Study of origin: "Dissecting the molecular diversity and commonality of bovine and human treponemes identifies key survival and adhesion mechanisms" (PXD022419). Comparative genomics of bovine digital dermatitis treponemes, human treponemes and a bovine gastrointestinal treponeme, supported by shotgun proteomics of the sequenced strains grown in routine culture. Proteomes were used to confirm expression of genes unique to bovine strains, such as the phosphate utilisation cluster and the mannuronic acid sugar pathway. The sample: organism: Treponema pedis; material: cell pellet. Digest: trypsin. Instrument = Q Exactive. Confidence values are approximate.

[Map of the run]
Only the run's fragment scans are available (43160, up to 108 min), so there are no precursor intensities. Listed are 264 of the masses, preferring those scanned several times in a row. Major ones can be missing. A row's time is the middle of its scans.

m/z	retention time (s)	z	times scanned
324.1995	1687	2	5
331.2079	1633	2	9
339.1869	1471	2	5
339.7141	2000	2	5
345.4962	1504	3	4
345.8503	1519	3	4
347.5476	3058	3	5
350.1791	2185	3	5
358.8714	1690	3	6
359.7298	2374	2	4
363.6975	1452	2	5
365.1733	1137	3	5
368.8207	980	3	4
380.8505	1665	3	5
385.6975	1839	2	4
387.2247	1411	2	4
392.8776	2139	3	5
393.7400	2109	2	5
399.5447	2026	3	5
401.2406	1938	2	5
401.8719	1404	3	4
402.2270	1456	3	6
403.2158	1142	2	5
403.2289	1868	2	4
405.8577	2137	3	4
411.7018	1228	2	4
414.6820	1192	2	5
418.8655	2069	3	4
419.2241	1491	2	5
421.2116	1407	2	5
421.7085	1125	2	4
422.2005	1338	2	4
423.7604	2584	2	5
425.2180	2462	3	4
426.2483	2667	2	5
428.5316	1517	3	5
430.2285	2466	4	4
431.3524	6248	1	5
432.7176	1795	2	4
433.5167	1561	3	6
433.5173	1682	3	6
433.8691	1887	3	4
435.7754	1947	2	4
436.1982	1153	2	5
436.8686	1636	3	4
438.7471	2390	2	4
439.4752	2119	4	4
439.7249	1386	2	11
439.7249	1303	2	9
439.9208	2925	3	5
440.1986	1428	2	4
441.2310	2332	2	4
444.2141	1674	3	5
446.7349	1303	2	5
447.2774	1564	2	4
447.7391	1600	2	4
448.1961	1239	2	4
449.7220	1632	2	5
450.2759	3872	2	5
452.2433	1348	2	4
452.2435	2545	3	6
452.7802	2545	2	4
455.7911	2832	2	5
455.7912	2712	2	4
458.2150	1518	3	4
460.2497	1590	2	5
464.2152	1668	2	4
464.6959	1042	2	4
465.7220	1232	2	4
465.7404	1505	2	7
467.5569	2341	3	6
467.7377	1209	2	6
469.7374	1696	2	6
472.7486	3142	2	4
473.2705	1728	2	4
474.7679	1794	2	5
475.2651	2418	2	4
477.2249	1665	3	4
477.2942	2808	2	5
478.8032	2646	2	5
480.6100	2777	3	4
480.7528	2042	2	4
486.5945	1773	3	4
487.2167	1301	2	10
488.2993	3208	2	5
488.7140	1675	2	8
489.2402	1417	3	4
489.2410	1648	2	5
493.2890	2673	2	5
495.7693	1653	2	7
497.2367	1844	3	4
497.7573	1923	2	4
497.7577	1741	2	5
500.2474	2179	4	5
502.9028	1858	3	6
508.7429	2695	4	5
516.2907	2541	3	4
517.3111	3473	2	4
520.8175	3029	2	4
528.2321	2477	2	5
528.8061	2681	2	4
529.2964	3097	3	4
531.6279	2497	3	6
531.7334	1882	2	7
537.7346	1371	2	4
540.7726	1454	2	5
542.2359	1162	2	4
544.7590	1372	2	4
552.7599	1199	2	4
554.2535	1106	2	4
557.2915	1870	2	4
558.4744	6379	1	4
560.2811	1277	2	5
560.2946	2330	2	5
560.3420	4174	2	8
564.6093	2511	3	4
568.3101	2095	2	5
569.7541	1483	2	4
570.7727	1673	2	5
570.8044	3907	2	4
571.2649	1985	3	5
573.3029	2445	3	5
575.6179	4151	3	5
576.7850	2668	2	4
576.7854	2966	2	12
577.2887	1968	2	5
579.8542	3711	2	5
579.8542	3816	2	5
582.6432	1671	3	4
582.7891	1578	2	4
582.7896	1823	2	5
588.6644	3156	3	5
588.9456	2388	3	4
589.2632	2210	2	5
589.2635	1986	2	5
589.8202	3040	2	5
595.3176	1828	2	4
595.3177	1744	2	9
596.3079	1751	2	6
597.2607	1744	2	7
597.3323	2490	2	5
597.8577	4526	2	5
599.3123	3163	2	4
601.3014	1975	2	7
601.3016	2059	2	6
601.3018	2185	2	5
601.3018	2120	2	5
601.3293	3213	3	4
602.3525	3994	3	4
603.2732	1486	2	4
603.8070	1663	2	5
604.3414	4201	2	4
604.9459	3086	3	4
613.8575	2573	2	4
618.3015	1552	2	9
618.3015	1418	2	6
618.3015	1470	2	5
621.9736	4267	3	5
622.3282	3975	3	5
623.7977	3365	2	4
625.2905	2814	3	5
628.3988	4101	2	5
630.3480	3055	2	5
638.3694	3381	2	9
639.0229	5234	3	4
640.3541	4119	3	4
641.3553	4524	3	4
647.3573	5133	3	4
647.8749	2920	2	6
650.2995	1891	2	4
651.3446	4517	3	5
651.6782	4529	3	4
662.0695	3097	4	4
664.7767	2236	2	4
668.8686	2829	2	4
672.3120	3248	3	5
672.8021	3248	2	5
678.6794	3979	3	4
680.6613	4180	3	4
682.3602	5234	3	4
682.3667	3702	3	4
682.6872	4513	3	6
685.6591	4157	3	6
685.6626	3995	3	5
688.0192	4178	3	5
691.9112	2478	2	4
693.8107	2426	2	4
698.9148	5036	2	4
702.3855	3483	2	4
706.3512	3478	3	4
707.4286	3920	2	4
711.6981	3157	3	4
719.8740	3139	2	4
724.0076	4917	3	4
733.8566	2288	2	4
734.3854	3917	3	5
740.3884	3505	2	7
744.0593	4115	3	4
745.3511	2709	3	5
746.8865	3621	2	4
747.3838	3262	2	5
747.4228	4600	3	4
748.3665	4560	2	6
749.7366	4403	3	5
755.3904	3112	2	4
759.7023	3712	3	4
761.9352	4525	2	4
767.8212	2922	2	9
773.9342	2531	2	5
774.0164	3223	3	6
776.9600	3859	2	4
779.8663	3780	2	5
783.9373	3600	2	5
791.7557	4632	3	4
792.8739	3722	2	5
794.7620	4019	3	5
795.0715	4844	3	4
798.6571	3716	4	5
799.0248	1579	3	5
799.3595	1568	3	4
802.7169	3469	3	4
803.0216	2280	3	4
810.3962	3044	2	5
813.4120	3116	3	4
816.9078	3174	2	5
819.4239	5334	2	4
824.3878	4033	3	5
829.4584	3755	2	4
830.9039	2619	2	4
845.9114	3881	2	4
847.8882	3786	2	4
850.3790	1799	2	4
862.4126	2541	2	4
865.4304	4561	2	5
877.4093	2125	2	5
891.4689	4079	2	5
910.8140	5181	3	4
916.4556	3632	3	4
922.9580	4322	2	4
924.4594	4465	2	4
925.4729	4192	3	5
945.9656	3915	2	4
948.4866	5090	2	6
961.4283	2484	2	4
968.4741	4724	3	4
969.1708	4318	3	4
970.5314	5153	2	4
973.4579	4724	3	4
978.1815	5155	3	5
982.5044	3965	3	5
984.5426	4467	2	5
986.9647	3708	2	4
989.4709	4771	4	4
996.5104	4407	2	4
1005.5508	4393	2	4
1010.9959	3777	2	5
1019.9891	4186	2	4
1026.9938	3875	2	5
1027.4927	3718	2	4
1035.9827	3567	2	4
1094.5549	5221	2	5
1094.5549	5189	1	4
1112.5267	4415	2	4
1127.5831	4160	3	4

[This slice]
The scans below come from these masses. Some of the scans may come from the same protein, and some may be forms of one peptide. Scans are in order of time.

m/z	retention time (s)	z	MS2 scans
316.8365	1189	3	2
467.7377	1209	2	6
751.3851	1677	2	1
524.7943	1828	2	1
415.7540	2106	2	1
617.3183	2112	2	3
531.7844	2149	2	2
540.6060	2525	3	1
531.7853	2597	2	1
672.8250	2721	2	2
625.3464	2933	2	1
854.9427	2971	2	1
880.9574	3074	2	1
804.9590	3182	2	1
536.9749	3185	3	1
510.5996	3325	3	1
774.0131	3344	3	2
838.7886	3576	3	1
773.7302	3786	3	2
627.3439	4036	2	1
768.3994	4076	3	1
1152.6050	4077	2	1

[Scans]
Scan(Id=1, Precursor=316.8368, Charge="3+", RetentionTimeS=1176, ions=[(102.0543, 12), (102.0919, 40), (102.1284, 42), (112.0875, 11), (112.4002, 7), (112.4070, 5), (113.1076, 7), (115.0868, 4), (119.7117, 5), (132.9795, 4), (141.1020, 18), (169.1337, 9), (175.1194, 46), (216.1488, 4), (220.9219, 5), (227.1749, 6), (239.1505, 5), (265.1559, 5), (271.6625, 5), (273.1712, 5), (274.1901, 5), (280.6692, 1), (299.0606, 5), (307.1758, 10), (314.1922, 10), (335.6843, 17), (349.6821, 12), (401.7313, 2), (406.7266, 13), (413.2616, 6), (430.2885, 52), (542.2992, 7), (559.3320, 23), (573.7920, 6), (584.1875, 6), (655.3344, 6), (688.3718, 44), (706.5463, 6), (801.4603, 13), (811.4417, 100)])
First choice: M[+15.9949]IEEVRR - 0.99
Source protein: Putative K(+)-stimulated pyrophosphate-energized sodium pump (hppA, S6A377, Treponema pedis)
Ions assigned:
y1: 175.1194
y3: 430.2885
y4: 559.3320
y5: 688.3718
y6: 801.4603
y2-NH3: 314.1922
y3-NH3: 413.2616
y5-H2O++: 335.6843
immonium E: 102.0543
immonium R-NH3: 112.0875

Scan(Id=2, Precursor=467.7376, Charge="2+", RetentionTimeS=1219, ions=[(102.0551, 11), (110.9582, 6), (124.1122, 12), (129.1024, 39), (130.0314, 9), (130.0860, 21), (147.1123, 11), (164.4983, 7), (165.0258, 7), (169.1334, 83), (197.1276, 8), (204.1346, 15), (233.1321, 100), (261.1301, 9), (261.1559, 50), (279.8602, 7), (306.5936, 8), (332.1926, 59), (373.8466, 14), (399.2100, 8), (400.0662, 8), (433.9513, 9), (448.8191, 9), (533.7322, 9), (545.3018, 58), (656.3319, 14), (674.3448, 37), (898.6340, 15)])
First choice: M[+15.9949]IEGGVAGGK - 0.99
Source protein: Putative K(+)-stimulated pyrophosphate-energized sodium pump (hppA, S6A377, Treponema pedis)
Ions assigned:
y1: 147.1123
y2: 204.1346
y3: 261.1559
y4: 332.1926
y7: 545.3018
y8: 674.3448
b2: 261.1301
y1-H2O: 129.1024
y1-NH3: 130.0860
y8-H2O: 656.3319
b2-CH4SO: 197.1276
a2: 233.1321
immonium E: 102.0551

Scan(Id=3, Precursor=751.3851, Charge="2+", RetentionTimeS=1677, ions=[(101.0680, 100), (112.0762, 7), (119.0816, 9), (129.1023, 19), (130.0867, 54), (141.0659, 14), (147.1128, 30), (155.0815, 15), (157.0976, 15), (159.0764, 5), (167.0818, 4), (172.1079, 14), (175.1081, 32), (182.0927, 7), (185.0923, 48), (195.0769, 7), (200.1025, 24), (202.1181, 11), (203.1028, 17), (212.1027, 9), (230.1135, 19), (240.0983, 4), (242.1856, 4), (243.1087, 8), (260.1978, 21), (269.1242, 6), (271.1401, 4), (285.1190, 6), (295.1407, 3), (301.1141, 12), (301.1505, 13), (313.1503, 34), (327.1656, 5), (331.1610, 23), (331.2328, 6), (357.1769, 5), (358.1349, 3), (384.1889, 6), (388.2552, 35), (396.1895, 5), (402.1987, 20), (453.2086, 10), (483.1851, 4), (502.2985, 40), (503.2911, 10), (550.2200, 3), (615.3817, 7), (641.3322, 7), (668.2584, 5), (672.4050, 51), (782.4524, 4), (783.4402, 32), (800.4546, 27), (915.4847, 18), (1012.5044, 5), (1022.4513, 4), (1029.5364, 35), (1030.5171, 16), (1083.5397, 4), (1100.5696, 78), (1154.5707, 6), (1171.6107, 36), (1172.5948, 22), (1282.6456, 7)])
First choice: TTQAANDQGLNGALK - 0.99
Source protein: Putative K(+)-stimulated pyrophosphate-energized sodium pump (hppA, S6A377, Treponema pedis)
Ions assigned:
y1: 147.1128
y2: 260.1978
y3: 331.2328
y4: 388.2552
y5: 502.2985
y6: 615.3817
y7: 672.4050
y9: 915.4847
y10: 1029.5364
y11: 1100.5696
y12: 1171.6107
b2: 203.1028
b3: 331.1610
b4: 402.1987
y1-H2O: 129.1023
y1-NH3: 130.0867
y2-H2O: 242.1856
y8-NH3: 783.4402
y10-NH3: 1012.5044
y11-NH3: 1083.5397
y12-NH3: 1154.5707
y13-NH3: 1282.6456
y13-H2O++: 641.3322
b2-H2O: 185.0923
b3-H2O: 313.1503
b4-H2O: 384.1889
a2: 175.1081
internal QA-CO: 172.1079
internal QA: 200.1025
internal TQ-CO: 202.1181
internal TQ-H2O: 212.1027
internal TQ: 230.1135
internal NGA: 243.1087
internal QAA: 271.1401
internal AND: 301.1141
internal TQA: 301.1505
internal NDQ: 358.1349

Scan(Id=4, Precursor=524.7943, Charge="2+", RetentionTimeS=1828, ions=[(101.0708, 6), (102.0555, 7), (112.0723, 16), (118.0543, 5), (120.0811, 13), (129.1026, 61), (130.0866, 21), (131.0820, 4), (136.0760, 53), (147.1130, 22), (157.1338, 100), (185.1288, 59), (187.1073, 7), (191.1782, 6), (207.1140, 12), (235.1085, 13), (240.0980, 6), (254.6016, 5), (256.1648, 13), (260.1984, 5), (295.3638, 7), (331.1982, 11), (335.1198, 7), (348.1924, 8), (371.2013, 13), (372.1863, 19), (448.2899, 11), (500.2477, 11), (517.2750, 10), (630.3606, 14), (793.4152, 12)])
First choice: ALAYLQQNK - 0.99
Source protein: Galactokinase (galK, S5ZYL5, Treponema pedis)
Ions assigned:
y1: 147.1130
y4: 517.2750
y5: 630.3606
y6: 793.4152
b2: 185.1288
b3: 256.1648
y1-H2O: 129.1026
y1-NH3: 130.0866
y3-H2O: 371.2013
y3-NH3: 372.1863
y4-NH3: 500.2477
a2: 157.1338
internal AY-CO: 207.1140
internal AY: 235.1085
internal LAY: 348.1924
immonium Q: 101.0708
immonium Y: 136.0760

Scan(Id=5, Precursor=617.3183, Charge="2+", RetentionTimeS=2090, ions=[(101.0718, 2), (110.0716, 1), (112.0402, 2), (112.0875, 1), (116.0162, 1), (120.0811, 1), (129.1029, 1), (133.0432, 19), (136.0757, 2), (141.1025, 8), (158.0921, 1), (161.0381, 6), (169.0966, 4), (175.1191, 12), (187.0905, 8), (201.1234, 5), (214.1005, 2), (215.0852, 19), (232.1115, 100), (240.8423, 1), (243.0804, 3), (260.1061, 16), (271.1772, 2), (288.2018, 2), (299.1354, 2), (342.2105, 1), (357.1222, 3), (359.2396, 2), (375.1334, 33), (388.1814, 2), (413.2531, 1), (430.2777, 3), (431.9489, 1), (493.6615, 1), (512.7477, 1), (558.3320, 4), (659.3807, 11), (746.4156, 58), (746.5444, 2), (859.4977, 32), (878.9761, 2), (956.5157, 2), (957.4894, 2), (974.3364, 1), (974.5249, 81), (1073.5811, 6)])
First choice: C[+57.0215]VDISTQAAIR - 0.50; or C[+57.0215]VDISTQAALR - 0.50
The sequence fits with Ile and with Leu.
Source protein: Putative K(+)-stimulated pyrophosphate-energized sodium pump (hppA, S6A377, Treponema pedis)
Ions assigned for the first candidate:
y1: 175.1191
y2: 288.2018
y3: 359.2396
y4: 430.2777
y5: 558.3320
y6: 659.3807
y7: 746.4156
y8: 859.4977
y9: 974.5249
y10: 1073.5811
b2: 260.1061
b3: 375.1334
y1-NH3: 158.0921
y2-NH3: 271.1772
y3-NH3: 342.2105
y4-NH3: 413.2531
y9-H2O: 956.5157
y9-NH3: 957.4894
b3-H2O: 357.1222
a1: 133.0432
a2: 232.1115
internal IS: 201.1234
internal STQA: 388.1814
immonium Q: 101.0718
immonium R-NH3: 112.0875

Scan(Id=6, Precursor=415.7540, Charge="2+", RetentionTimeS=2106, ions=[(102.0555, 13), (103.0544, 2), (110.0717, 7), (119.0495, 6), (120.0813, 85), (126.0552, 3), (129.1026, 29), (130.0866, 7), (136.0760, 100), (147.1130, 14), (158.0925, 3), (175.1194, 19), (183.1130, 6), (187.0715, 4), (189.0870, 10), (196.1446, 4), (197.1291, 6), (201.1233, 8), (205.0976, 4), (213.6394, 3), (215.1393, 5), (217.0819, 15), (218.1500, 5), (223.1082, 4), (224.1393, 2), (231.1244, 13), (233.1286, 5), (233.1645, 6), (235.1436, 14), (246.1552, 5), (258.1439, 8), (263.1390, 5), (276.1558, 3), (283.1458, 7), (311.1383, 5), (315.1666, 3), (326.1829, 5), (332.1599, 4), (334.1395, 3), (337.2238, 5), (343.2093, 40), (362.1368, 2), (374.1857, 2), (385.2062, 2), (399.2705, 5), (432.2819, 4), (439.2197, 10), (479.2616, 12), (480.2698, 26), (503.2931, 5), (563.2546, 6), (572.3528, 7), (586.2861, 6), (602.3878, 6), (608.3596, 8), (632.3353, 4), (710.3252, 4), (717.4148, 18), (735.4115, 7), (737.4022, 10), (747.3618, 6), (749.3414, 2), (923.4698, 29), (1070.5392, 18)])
First choice: IDGITLAK - 0.90
Source protein: Galactokinase (galK, S5ZYL5, Treponema pedis)
Ions assigned:
y1: 147.1130
y2: 218.1500
y4: 432.2819
y6: 602.3878
y7: 717.4148
y1-H2O: 129.1026
y1-NH3: 130.0866
a2: 201.1233
a3: 258.1439
Probably co-isolated: VYSEIFGEEKHPAR (4+), giving y1 175.1194, y2 246.1552, b2 263.1390, y3 343.2093, y4 480.2698, y5 608.3596, y6 737.4022, y8 923.4698, y9 1070.5392

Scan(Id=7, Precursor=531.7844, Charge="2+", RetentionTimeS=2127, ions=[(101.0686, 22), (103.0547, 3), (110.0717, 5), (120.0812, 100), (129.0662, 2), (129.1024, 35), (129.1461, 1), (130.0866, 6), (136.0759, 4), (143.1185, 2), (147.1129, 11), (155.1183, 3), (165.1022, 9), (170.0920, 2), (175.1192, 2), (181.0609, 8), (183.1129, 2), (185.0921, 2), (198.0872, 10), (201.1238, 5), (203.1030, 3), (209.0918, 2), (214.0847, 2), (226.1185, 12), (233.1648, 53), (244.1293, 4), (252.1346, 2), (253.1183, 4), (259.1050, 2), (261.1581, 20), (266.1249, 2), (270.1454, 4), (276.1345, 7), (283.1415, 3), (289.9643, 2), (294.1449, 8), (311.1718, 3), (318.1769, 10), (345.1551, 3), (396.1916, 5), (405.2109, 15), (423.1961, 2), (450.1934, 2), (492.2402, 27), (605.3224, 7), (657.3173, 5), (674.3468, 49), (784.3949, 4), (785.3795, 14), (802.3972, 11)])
Against scan 2, the neutral mass is about 128.09 Da heavier. Shared peaks include that scan's y1, y3 and y8.
First choice: KM[+15.9949]IEGGVAGGK - 0.90
Source protein: Putative K(+)-stimulated pyrophosphate-energized sodium pump (hppA, S6A377, Treponema pedis)
Ions assigned:
y1: 147.1129
y3: 261.1581
y8: 674.3468
b2: 276.1345
b8: 802.3972
y1-H2O: 129.1024
y1-NH3: 130.0866
y3-NH3: 244.1293
y8-NH3: 657.3173
b8-H2O: 784.3949
b8-NH3: 785.3795

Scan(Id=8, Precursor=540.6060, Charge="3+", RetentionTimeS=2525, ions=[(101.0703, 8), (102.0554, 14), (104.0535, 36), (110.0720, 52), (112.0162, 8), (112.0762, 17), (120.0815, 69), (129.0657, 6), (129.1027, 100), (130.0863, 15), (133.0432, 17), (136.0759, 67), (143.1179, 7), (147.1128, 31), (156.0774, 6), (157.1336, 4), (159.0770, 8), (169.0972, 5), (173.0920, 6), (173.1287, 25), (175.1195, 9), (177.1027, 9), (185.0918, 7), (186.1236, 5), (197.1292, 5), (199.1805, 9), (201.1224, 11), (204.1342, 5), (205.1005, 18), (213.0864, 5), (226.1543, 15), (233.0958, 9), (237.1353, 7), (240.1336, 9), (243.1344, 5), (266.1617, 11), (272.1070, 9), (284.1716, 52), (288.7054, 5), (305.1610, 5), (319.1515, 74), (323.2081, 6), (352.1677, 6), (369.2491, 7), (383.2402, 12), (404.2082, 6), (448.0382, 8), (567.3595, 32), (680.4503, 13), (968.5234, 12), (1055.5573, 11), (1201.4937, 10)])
First choice: MTGAGFSGC[+57.0215]AIAIVHK - 0.98
Source protein: Galactokinase (galK, S5ZYL5, Treponema pedis)
Ions assigned:
y1: 147.1128
y2: 284.1716
y3: 383.2402
y5: 567.3595
y6: 680.4503
y9: 968.5234
y10: 1055.5573
b2: 233.0958
y1-H2O: 129.1027
y1-NH3: 130.0863
y2-H2O: 266.1617
b3-H2O: 272.1070
a2: 205.1005
internal GA-CO: 101.0703
internal GA: 129.0657
internal TG: 159.0770
internal VH: 237.1353
internal AIAI: 369.2491
immonium M: 104.0535
immonium H: 110.0720
immonium F: 120.0815
immonium C(cam): 133.0432

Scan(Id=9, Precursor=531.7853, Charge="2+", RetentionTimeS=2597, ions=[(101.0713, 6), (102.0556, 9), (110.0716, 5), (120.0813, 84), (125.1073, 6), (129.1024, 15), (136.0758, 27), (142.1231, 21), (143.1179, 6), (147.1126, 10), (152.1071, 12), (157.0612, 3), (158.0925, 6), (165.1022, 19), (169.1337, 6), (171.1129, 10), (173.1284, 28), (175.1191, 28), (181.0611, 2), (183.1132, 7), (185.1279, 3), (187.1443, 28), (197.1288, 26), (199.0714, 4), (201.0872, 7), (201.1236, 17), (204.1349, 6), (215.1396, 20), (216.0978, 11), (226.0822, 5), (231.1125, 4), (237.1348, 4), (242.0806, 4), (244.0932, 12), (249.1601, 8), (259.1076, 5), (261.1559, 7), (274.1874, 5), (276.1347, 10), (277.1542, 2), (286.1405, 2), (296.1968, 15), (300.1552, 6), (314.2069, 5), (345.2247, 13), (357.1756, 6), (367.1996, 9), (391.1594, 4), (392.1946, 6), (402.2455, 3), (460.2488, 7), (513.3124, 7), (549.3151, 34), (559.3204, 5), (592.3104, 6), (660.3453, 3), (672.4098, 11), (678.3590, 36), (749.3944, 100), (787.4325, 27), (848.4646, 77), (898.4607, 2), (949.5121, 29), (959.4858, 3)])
Same precursor as scan 7, but 8 min later. Shared peaks include that scan's b2, y1 and y3.
First choice: KM[+15.9949]IEGGVAGGK - 0.90
Source protein: Putative K(+)-stimulated pyrophosphate-energized sodium pump (hppA, S6A377, Treponema pedis)
Ions assigned:
y1: 147.1126
y2: 204.1349
y3: 261.1559
y9: 787.4325
b2: 276.1347
y1-H2O: 129.1024
b2-NH3: 259.1076
immonium E: 102.0556
Probably co-isolated: LTVAEFQVR (2+), giving y1 175.1191, b2 215.1396, y2 274.1874, b3 314.2069, y3 402.2455, y4 549.3151, y5 678.3590, y6 749.3944, y7 848.4646, y8 949.5121

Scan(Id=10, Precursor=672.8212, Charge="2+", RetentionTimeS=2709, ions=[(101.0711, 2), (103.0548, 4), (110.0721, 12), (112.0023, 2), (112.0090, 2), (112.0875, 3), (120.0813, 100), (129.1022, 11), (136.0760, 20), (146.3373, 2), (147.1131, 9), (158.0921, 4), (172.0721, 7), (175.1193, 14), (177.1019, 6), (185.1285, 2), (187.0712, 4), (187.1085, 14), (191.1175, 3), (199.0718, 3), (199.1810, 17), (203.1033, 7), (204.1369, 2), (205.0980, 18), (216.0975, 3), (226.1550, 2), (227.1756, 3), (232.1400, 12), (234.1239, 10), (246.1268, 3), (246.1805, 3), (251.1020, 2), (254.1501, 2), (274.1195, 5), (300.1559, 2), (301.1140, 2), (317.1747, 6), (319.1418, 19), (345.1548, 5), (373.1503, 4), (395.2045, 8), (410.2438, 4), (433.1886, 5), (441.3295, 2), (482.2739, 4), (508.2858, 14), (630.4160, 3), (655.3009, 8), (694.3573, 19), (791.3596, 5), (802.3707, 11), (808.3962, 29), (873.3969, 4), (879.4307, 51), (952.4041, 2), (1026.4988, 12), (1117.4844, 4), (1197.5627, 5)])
First choice: FGNFANGELYGR - 0.99
Source protein: Phosphatidylglycerol--prolipoprotein diacylglyceryl transferase (lgt, S6A7T4, Treponema pedis)
Ions assigned:
y1: 175.1193
y2: 232.1400
y3: 395.2045
y4: 508.2858
y6: 694.3573
y7: 808.3962
y8: 879.4307
y9: 1026.4988
y11: 1197.5627
b2: 205.0980
b3: 319.1418
y1-NH3: 158.0921
y7-NH3: 791.3596
a2: 177.1019
internal GN: 172.0721
internal GE: 187.0712
internal GEL: 300.1559
internal NGE: 301.1140
immonium R-NH3: 112.0875
immonium F: 120.0813
immonium Y: 136.0760

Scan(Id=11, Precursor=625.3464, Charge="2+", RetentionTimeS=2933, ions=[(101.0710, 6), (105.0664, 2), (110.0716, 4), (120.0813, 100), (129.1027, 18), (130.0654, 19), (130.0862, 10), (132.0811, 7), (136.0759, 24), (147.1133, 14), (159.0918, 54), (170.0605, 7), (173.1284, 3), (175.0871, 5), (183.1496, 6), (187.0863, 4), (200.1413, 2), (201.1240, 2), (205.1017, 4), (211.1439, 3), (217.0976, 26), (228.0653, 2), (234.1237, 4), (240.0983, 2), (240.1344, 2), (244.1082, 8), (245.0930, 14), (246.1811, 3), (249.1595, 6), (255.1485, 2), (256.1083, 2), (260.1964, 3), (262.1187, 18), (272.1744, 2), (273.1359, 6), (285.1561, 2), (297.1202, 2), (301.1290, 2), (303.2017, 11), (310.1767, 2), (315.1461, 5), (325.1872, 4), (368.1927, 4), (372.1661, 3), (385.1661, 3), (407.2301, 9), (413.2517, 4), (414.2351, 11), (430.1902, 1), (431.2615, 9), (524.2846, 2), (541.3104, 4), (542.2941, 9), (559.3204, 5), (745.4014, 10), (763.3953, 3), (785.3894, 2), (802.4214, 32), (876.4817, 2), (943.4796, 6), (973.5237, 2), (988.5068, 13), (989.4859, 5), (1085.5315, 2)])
First choice: YIPLNIEPYK - 0.99
Source protein: Galactokinase (galK, S5ZYL5, Treponema pedis)
Ions assigned:
y1: 147.1133
y2: 310.1767
y3: 407.2301
y5++: 325.1872
y6: 763.3953
y7: 876.4817
y8: 973.5237
y1-H2O: 129.1027
y1-NH3: 130.0862
y6-H2O: 745.4014
a2: 249.1595
immonium Y: 136.0759
Probably co-isolated: FNWGWQQGVK (2+), giving y2 246.1811, b2 262.1187, y3 303.2017, y4 431.2615, y5 559.3204, y7 802.4214, y8 988.5068

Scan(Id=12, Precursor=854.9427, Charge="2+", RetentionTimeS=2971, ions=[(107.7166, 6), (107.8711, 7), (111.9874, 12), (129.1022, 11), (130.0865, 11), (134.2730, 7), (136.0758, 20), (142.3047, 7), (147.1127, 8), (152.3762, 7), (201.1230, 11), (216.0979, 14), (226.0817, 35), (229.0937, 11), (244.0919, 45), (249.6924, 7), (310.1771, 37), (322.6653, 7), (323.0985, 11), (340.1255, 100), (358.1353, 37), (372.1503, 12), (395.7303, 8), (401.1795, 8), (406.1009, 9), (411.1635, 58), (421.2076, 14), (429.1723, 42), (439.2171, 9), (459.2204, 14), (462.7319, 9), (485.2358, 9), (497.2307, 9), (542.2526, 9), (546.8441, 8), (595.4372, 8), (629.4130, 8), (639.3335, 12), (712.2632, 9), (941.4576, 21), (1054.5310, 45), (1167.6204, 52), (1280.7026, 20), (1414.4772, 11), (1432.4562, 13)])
First choice: ENNAILLNTSSLEYK - 0.99
Source protein: Galactokinase (galK, S5ZYL5, Treponema pedis)
Ions assigned:
y1: 147.1127
y2: 310.1771
y3: 439.2171
y5: 639.3335
y8: 941.4576
y9: 1054.5310
y10: 1167.6204
y11: 1280.7026
b2: 244.0919
b3: 358.1353
b4: 429.1723
b5: 542.2526
y1-H2O: 129.1022
y1-NH3: 130.0865
y3-H2O: 421.2076
b2-H2O: 226.0817
b3-H2O: 340.1255
b4-H2O: 411.1635
a2: 216.0979
a4: 401.1795
internal SL: 201.1230
internal NN: 229.0937
immonium Y: 136.0758

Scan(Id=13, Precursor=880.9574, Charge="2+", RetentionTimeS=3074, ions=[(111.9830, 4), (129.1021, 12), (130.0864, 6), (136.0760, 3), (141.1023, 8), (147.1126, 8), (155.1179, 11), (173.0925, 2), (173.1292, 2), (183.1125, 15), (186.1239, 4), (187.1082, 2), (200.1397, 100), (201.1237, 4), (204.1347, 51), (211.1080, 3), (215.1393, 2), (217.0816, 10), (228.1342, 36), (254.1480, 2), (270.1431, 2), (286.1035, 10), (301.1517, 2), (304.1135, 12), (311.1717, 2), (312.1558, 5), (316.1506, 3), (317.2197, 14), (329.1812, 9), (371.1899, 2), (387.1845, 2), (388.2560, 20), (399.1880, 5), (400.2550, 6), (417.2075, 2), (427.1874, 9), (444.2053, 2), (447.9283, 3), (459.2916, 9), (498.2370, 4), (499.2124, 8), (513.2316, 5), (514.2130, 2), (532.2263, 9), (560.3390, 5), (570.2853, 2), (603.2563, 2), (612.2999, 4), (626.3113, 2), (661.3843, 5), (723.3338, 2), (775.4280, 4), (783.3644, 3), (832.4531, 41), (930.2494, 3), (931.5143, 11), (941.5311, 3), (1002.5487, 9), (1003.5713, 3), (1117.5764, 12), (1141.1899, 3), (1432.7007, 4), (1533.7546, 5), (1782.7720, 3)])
First choice: NITDSLDAVGNTTAAIGK - 0.99
Source protein: Putative K(+)-stimulated pyrophosphate-energized sodium pump (hppA, S6A377, Treponema pedis)
Ions assigned:
y1: 147.1126
y2: 204.1347
y3: 317.2197
y4: 388.2560
y5: 459.2916
y6: 560.3390
y7: 661.3843
y8: 775.4280
y9: 832.4531
y10: 931.5143
y11: 1002.5487
y12: 1117.5764
y15: 1432.7007
y16: 1533.7546
b2: 228.1342
b3: 329.1812
b4: 444.2053
y1-H2O: 129.1021
y1-NH3: 130.0864
y2-H2O: 186.1239
y2-NH3: 187.1082
b2-NH3: 211.1080
b3-H2O: 311.1717
b3-NH3: 312.1558
b4-NH3: 427.1874
b5-H2O: 513.2316
b5-NH3: 514.2130
b6-H2O: 626.3113
a2: 200.1397
internal TA: 173.0925
internal SL-CO: 173.1292
internal SL-H2O: 183.1125
internal SL: 201.1237
internal IT: 215.1393
internal TD: 217.0816
internal TDS-H2O: 286.1035
internal TDS: 304.1135
internal DSL: 316.1506
internal SLDA: 387.1845

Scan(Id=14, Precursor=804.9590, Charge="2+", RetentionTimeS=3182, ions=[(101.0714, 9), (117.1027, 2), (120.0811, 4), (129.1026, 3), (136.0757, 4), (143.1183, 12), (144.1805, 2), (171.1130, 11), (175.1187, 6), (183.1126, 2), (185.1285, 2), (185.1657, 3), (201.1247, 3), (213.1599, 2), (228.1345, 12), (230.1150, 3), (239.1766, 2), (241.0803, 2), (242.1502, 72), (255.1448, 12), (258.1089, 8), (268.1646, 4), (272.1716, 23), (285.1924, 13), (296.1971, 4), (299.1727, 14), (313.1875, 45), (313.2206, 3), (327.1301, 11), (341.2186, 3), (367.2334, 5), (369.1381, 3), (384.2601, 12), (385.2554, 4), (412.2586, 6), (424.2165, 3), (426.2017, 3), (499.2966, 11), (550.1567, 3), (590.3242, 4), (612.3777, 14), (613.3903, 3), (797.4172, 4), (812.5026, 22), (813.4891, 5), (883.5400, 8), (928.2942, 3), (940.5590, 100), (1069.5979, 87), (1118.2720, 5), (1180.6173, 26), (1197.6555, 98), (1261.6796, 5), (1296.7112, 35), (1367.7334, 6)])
First choice: AGIAVQEGASIINLPR - 0.99
Source protein: Phosphatidylglycerol--prolipoprotein diacylglyceryl transferase (lgt, S6A7T4, Treponema pedis)
Ions assigned:
y1: 175.1187
y2: 272.1716
y3: 385.2554
y4: 499.2966
y5: 612.3777
y7: 812.5026
y8: 883.5400
y9: 940.5590
y10: 1069.5979
y11: 1197.6555
y12: 1296.7112
b3: 242.1502
b4: 313.1875
b5: 412.2586
b9: 797.4172
y2-NH3: 255.1448
y11-NH3: 1180.6173
y11-H2O++: 590.3242
a2: 101.0714
a4: 285.1924
a5: 384.2601
internal GI-CO: 143.1183
internal GI: 171.1130
internal SI-H2O: 183.1126
internal IA: 185.1285
internal SI: 201.1247
internal VQ: 228.1345
internal QE-CO: 230.1150
internal QE: 258.1089
internal AVQ: 299.1727
internal IIN: 341.2186

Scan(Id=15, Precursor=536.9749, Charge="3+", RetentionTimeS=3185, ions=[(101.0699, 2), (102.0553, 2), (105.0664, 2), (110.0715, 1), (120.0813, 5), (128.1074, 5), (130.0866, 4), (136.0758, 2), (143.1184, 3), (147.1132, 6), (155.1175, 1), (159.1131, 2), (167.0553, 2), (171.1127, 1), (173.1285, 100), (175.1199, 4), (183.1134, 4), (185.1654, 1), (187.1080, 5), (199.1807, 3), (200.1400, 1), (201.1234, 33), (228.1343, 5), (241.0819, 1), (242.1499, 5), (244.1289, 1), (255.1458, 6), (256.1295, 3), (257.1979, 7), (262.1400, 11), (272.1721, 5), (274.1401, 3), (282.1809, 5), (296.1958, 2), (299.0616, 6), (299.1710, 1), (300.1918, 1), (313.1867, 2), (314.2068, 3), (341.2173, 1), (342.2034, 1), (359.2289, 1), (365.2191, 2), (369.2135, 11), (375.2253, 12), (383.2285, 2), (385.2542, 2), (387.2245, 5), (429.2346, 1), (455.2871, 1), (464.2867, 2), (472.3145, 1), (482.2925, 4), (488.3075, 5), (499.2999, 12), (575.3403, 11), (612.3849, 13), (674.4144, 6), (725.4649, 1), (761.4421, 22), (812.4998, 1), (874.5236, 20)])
The same neutral mass as scan 14, at another charge and at about the same time. Recurring here: that scan's b3, b4, y1, y2, y3, y4, y5 and y7.
First choice: AGIAVQEGASIINLPR - 0.90
Source protein: Phosphatidylglycerol--prolipoprotein diacylglyceryl transferase (lgt, S6A7T4, Treponema pedis)
Ions assigned:
y1: 175.1199
y2: 272.1721
y3: 385.2542
y4: 499.2999
y5: 612.3849
y6: 725.4649
y7: 812.4998
b3: 242.1499
b4: 313.1867
y2-NH3: 255.1458
a2: 101.0699
immonium E: 102.0553
Probably co-isolated: SILSVSLLDK (2+), giving y1 147.1132, b2 201.1234, y2 262.1400, b3 314.2068, y3 375.2253, y4 488.3075, y5 575.3403, y7 761.4421, y8 874.5236

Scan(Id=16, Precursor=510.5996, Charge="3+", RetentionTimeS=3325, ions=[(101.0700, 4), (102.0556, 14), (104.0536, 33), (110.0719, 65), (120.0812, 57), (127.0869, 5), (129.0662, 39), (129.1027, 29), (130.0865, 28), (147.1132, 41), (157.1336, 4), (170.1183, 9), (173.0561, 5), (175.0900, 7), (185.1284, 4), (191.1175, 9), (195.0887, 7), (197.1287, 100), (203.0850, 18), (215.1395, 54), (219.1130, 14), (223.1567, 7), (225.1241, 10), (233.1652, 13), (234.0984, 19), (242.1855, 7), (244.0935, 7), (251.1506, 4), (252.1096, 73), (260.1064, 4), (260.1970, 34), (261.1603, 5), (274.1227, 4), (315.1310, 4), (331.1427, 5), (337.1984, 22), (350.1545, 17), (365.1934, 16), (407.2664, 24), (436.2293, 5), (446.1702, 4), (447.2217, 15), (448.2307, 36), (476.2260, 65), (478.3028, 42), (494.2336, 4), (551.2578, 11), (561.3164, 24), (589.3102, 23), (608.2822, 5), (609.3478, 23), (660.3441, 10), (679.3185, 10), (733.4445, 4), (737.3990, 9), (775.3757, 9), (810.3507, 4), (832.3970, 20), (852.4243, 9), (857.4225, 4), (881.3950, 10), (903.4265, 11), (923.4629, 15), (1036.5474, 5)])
First choice: EIGGHIADGAMAFLK - 0.99
Source protein: Putative K(+)-stimulated pyrophosphate-energized sodium pump (hppA, S6A377, Treponema pedis)
Ions assigned:
y1: 147.1132
y2: 260.1970
y3: 407.2664
y4: 478.3028
y5: 609.3478
y7: 737.3990
y8: 852.4243
y9: 923.4629
y10: 1036.5474
b5: 494.2336
y1-H2O: 129.1027
y1-NH3: 130.0865
y2-H2O: 242.1855
b2-H2O: 225.1241
b5-H2O: 476.2260
b6-H2O: 589.3102
b7-H2O: 660.3441
b8-H2O: 775.3757
b9-H2O: 832.3970
b10-H2O: 903.4265
a1: 102.0556
a2: 215.1395
internal GA-CO: 101.0700
internal GA: 129.0662
internal IA-CO: 157.1336
internal DG: 173.0561
internal AM-CO: 175.0900
internal IA: 185.1284
internal AF-CO: 191.1175
internal GH: 195.0887
internal AM: 203.0850
internal AF: 219.1130
internal HI-CO: 223.1567
internal FL-CO: 233.1652
internal ADG: 244.0935
internal HI: 251.1506
internal GGH: 252.1096
internal GAM: 260.1064
internal FL: 261.1603
internal AMA: 274.1227
internal ADGA: 315.1310
internal GAMA: 331.1427
internal MAF: 350.1545
internal IGGH: 365.1934
immonium M: 104.0536
immonium H: 110.0719
immonium F: 120.0812

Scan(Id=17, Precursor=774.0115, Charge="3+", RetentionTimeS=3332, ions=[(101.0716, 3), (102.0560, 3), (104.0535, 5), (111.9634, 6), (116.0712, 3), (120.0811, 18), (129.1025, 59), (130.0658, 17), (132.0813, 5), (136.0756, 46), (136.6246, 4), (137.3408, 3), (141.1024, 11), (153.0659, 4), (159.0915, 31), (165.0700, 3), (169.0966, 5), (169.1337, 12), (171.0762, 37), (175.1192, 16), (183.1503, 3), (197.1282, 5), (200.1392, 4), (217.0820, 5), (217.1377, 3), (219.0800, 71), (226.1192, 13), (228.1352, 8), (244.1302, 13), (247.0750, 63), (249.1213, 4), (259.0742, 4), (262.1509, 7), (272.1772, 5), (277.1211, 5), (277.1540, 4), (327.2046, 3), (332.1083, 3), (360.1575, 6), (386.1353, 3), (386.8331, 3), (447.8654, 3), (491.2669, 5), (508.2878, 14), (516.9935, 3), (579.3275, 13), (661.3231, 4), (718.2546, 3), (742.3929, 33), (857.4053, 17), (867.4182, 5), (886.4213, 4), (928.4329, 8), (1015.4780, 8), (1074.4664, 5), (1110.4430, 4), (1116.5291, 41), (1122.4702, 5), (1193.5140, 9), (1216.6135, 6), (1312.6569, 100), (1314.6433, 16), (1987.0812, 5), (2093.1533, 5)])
First choice: none found
Several fragments fit a peptide of similar m/z: DMIWTDDKPVTSADYAYGIR (3+), giving y1 175.1192, b2 247.0750, b3 360.1575, y4 508.2878, y5 579.3275, y6 742.3929, y9 1015.4780, y10 1116.5291, y12 1312.6569

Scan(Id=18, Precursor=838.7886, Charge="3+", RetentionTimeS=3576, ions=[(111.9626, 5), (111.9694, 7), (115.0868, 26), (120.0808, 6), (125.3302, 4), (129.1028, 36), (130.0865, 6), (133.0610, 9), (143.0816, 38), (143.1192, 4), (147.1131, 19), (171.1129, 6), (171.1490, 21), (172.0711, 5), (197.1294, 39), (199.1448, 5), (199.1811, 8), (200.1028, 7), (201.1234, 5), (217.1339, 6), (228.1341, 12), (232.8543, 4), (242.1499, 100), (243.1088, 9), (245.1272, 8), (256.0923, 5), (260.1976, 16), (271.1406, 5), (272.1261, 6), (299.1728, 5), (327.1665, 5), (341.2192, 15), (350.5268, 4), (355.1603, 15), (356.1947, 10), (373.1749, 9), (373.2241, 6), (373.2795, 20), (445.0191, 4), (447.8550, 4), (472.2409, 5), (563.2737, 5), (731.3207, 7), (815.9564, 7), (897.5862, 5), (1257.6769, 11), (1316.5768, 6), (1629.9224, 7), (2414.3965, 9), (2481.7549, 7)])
First choice: AAVVGDTVGDPFKDTSGPSINILIK - 0.90
Source protein: Putative K(+)-stimulated pyrophosphate-energized sodium pump (hppA, S6A377, Treponema pedis)
Ions assigned:
y1: 147.1131
y2: 260.1976
y3: 373.2795
y8: 897.5862
y15: 1629.9224
b2: 143.0816
b3: 242.1499
b4: 341.2192
y1-H2O: 129.1028
y1-NH3: 130.0865
a2: 115.0868
prec++: 1257.6769
internal AV-CO: 143.1192
internal AV: 171.1129
internal VV-CO: 171.1490
internal VV: 199.1448
internal TV: 201.1234
internal PF-CO: 217.1339
internal IN: 228.1341
internal PF: 245.1272
internal VGD: 272.1261
internal VGDT: 373.1749
internal PFK: 373.2241
immonium F: 120.0808

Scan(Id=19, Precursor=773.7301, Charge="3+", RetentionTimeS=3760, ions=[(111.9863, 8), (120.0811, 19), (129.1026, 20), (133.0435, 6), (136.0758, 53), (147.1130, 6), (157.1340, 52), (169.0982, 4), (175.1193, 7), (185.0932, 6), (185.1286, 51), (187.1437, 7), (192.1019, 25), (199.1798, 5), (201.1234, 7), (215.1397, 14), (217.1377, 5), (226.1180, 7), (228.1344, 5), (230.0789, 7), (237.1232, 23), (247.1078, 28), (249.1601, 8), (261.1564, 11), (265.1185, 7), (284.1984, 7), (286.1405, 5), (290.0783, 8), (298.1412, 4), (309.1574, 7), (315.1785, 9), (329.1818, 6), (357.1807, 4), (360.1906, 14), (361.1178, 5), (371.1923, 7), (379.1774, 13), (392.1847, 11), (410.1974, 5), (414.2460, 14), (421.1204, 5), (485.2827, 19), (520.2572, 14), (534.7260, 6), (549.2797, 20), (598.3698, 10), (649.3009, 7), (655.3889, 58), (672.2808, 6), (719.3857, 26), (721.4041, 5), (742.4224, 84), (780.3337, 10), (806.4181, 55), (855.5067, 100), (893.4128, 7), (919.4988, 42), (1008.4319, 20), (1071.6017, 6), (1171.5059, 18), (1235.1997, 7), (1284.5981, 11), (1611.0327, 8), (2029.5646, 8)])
First choice: AIVDAC[+57.0215]ETGPATTIISGLAVGM[+15.9949]R - 0.90
Source protein: Putative K(+)-stimulated pyrophosphate-energized sodium pump (hppA, S6A377, Treponema pedis)
Ions assigned:
y1: 175.1193
y3: 379.1774
y5: 549.2797
y7: 719.3857
y7++: 360.1906
y8: 806.4181
y9: 919.4988
b2: 185.1286
b3: 284.1984
y3-CH4SO: 315.1785
y4-CH4SO: 414.2460
y5-CH4SO: 485.2827
y6-CH4SO: 598.3698
y7-CH4SO: 655.3889
y8-CH4SO: 742.4224
y9-CH4SO: 855.5067
y15-H2O++: 721.4041
a2: 157.1340
internal GPA: 226.1180
internal AVG: 228.1344
internal VDA: 286.1405
internal SGLA: 329.1818
internal AC[+57.0215]E: 361.1178
internal PATT: 371.1923
immonium C(cam): 133.0435

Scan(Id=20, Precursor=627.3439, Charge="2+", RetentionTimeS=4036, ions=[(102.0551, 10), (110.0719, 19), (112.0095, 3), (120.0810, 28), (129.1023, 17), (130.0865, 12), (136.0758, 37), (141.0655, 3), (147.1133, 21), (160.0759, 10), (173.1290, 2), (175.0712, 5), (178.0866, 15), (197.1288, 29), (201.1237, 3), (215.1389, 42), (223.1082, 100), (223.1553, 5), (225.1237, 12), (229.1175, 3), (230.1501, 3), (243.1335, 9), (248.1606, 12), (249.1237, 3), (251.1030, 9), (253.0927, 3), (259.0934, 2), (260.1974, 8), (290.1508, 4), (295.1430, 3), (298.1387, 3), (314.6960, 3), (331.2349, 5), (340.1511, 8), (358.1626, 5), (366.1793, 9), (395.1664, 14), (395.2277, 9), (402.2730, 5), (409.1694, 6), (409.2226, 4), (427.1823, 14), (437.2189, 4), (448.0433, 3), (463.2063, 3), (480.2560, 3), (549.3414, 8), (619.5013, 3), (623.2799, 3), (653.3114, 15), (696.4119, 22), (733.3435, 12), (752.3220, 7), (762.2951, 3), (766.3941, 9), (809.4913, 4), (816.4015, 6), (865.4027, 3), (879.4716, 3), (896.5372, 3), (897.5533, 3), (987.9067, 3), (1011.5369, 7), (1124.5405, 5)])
First choice: ELDSLFFAAIK - 0.99
Source protein: Galactokinase (galK, S5ZYL5, Treponema pedis)
Ions assigned:
y1: 147.1133
y2: 260.1974
y3: 331.2349
y4: 402.2730
y5: 549.3414
y6: 696.4119
y7: 809.4913
b2: 243.1335
b3: 358.1626
y1-H2O: 129.1023
y1-NH3: 130.0865
b2-H2O: 225.1237
b3-H2O: 340.1511
b4-H2O: 427.1823
a1: 102.0551
a2: 215.1389
internal FAA: 290.1508
internal FFAA: 437.2189
immonium F: 120.0810

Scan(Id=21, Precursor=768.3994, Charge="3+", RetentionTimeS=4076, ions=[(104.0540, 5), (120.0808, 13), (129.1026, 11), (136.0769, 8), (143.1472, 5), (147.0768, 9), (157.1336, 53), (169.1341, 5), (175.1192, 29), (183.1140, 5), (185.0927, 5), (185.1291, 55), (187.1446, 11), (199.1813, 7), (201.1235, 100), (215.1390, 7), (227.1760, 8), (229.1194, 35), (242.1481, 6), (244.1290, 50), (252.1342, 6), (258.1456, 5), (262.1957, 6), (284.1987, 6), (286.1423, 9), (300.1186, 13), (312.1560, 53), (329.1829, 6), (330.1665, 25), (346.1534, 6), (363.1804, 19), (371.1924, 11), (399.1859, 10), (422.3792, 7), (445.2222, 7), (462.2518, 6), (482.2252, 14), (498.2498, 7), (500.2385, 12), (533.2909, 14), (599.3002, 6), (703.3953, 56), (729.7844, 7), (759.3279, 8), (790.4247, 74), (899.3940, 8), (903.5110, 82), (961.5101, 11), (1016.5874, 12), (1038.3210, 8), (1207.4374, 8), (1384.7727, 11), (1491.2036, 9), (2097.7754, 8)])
Relative to scan 19, the neutral mass is about 15.99 Da lighter. Shared peaks include that scan's b2, b3 and y1. Shifted by that mass: that scan's y3 to 363.1804, y5 to 533.2909, y7 to 703.3953, y8 to 790.4247, y9 to 903.5110.
First choice: AIVDAC[+57.0215]ETGPATTIISGLAVGMR - 0.99
Source protein: Putative K(+)-stimulated pyrophosphate-energized sodium pump (hppA, S6A377, Treponema pedis)
Ions assigned:
y1: 175.1192
y3: 363.1804
y4: 462.2518
y5: 533.2909
y7: 703.3953
y8: 790.4247
y9: 903.5110
y10: 1016.5874
b2: 185.1291
b3: 284.1987
b7: 759.3279
y3-NH3: 346.1534
y4-NH3: 445.2222
b9-H2O: 899.3940
a2: 157.1336
internal IS-H2O: 183.1140
internal TI-CO: 187.1446
internal II-CO: 199.1813
internal IS: 201.1235
internal TI: 215.1390
internal II: 227.1760
internal ISG: 258.1456
internal VDA: 286.1423
internal SGLA: 329.1829
internal PATT: 371.1924
immonium M: 104.0540

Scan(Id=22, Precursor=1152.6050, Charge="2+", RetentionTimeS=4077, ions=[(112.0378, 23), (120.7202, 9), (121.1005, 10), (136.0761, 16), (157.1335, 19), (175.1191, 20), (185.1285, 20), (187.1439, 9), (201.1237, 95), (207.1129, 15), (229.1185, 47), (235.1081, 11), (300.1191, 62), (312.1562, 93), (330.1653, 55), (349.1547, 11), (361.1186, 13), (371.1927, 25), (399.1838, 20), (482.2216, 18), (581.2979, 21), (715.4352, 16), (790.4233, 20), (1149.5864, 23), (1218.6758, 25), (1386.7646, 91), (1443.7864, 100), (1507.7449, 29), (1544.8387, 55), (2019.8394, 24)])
First choice: AIVDAC[+57.0215]ETGPATTIISGLAVGMR with an M+1 precursor - 0.90
Source protein: Putative K(+)-stimulated pyrophosphate-energized sodium pump (hppA, S6A377, Treponema pedis)
Ions assigned:
y1: 175.1191
y8: 790.4233
y12: 1218.6758
y14: 1386.7646
y15: 1443.7864
y16: 1544.8387
b2: 185.1285
a2: 157.1335
internal AC[+57.0215]E: 361.1186
internal PATT: 371.1927

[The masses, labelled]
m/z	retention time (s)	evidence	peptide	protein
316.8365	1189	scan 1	M[+15.9949]IEEVRR	hppA
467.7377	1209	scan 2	M[+15.9949]IEGGVAGGK	hppA
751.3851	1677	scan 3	TTQAANDQGLNGALK	hppA
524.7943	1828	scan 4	ALAYLQQNK	galK
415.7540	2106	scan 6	IDGITLAK	galK
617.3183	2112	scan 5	C[+57.0215]VDISTQAAIR (I or L uncertain)	hppA
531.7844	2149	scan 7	KM[+15.9949]IEGGVAGGK	hppA
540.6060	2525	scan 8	MTGAGFSGC[+57.0215]AIAIVHK	galK
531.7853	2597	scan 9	KM[+15.9949]IEGGVAGGK	hppA
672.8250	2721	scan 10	FGNFANGELYGR	lgt
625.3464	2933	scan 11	YIPLNIEPYK	galK
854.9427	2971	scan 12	ENNAILLNTSSLEYK	galK
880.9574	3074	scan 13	NITDSLDAVGNTTAAIGK	hppA
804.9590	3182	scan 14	AGIAVQEGASIINLPR	lgt
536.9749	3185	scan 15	AGIAVQEGASIINLPR	lgt
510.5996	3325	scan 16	EIGGHIADGAMAFLK	hppA
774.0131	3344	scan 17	not assigned	-
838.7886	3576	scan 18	AAVVGDTVGDPFKDTSGPSINILIK	hppA
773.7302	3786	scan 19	AIVDAC[+57.0215]ETGPATTIISGLAVGM[+15.9949]R	hppA
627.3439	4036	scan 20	ELDSLFFAAIK	galK
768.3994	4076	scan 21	AIVDAC[+57.0215]ETGPATTIISGLAVGMR	hppA
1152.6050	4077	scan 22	AIVDAC[+57.0215]ETGPATTIISGLAVGMR with an M+1 precursor	hppA

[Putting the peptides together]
- Scans 1, 2, 3, 5, 7, 9, 13, 16, 18, 19, 21 and 22: 9 peptides of Putative K(+)-stimulated pyrophosphate-energized sodium pump (hppA, S6A377, Treponema pedis). These scans cover residues 66-80, 137-151, 397-419, 486-503, 566-572, 592-602, 657-667 and 674-698 of its 716 residues.
- Scans 4, 6, 8, 11, 12 and 20: 6 peptides of Galactokinase (galK, S5ZYL5, Treponema pedis). These scans cover residues 155-162, 189-213, 240-248, 326-336 and 345-360 of its 396 residues.
- Scans 10, 14 and 15: 2 peptides of Phosphatidylglycerol--prolipoprotein diacylglyceryl transferase (lgt, S6A7T4, Treponema pedis). These scans cover residues 163-174 and 207-222 of its 332 residues.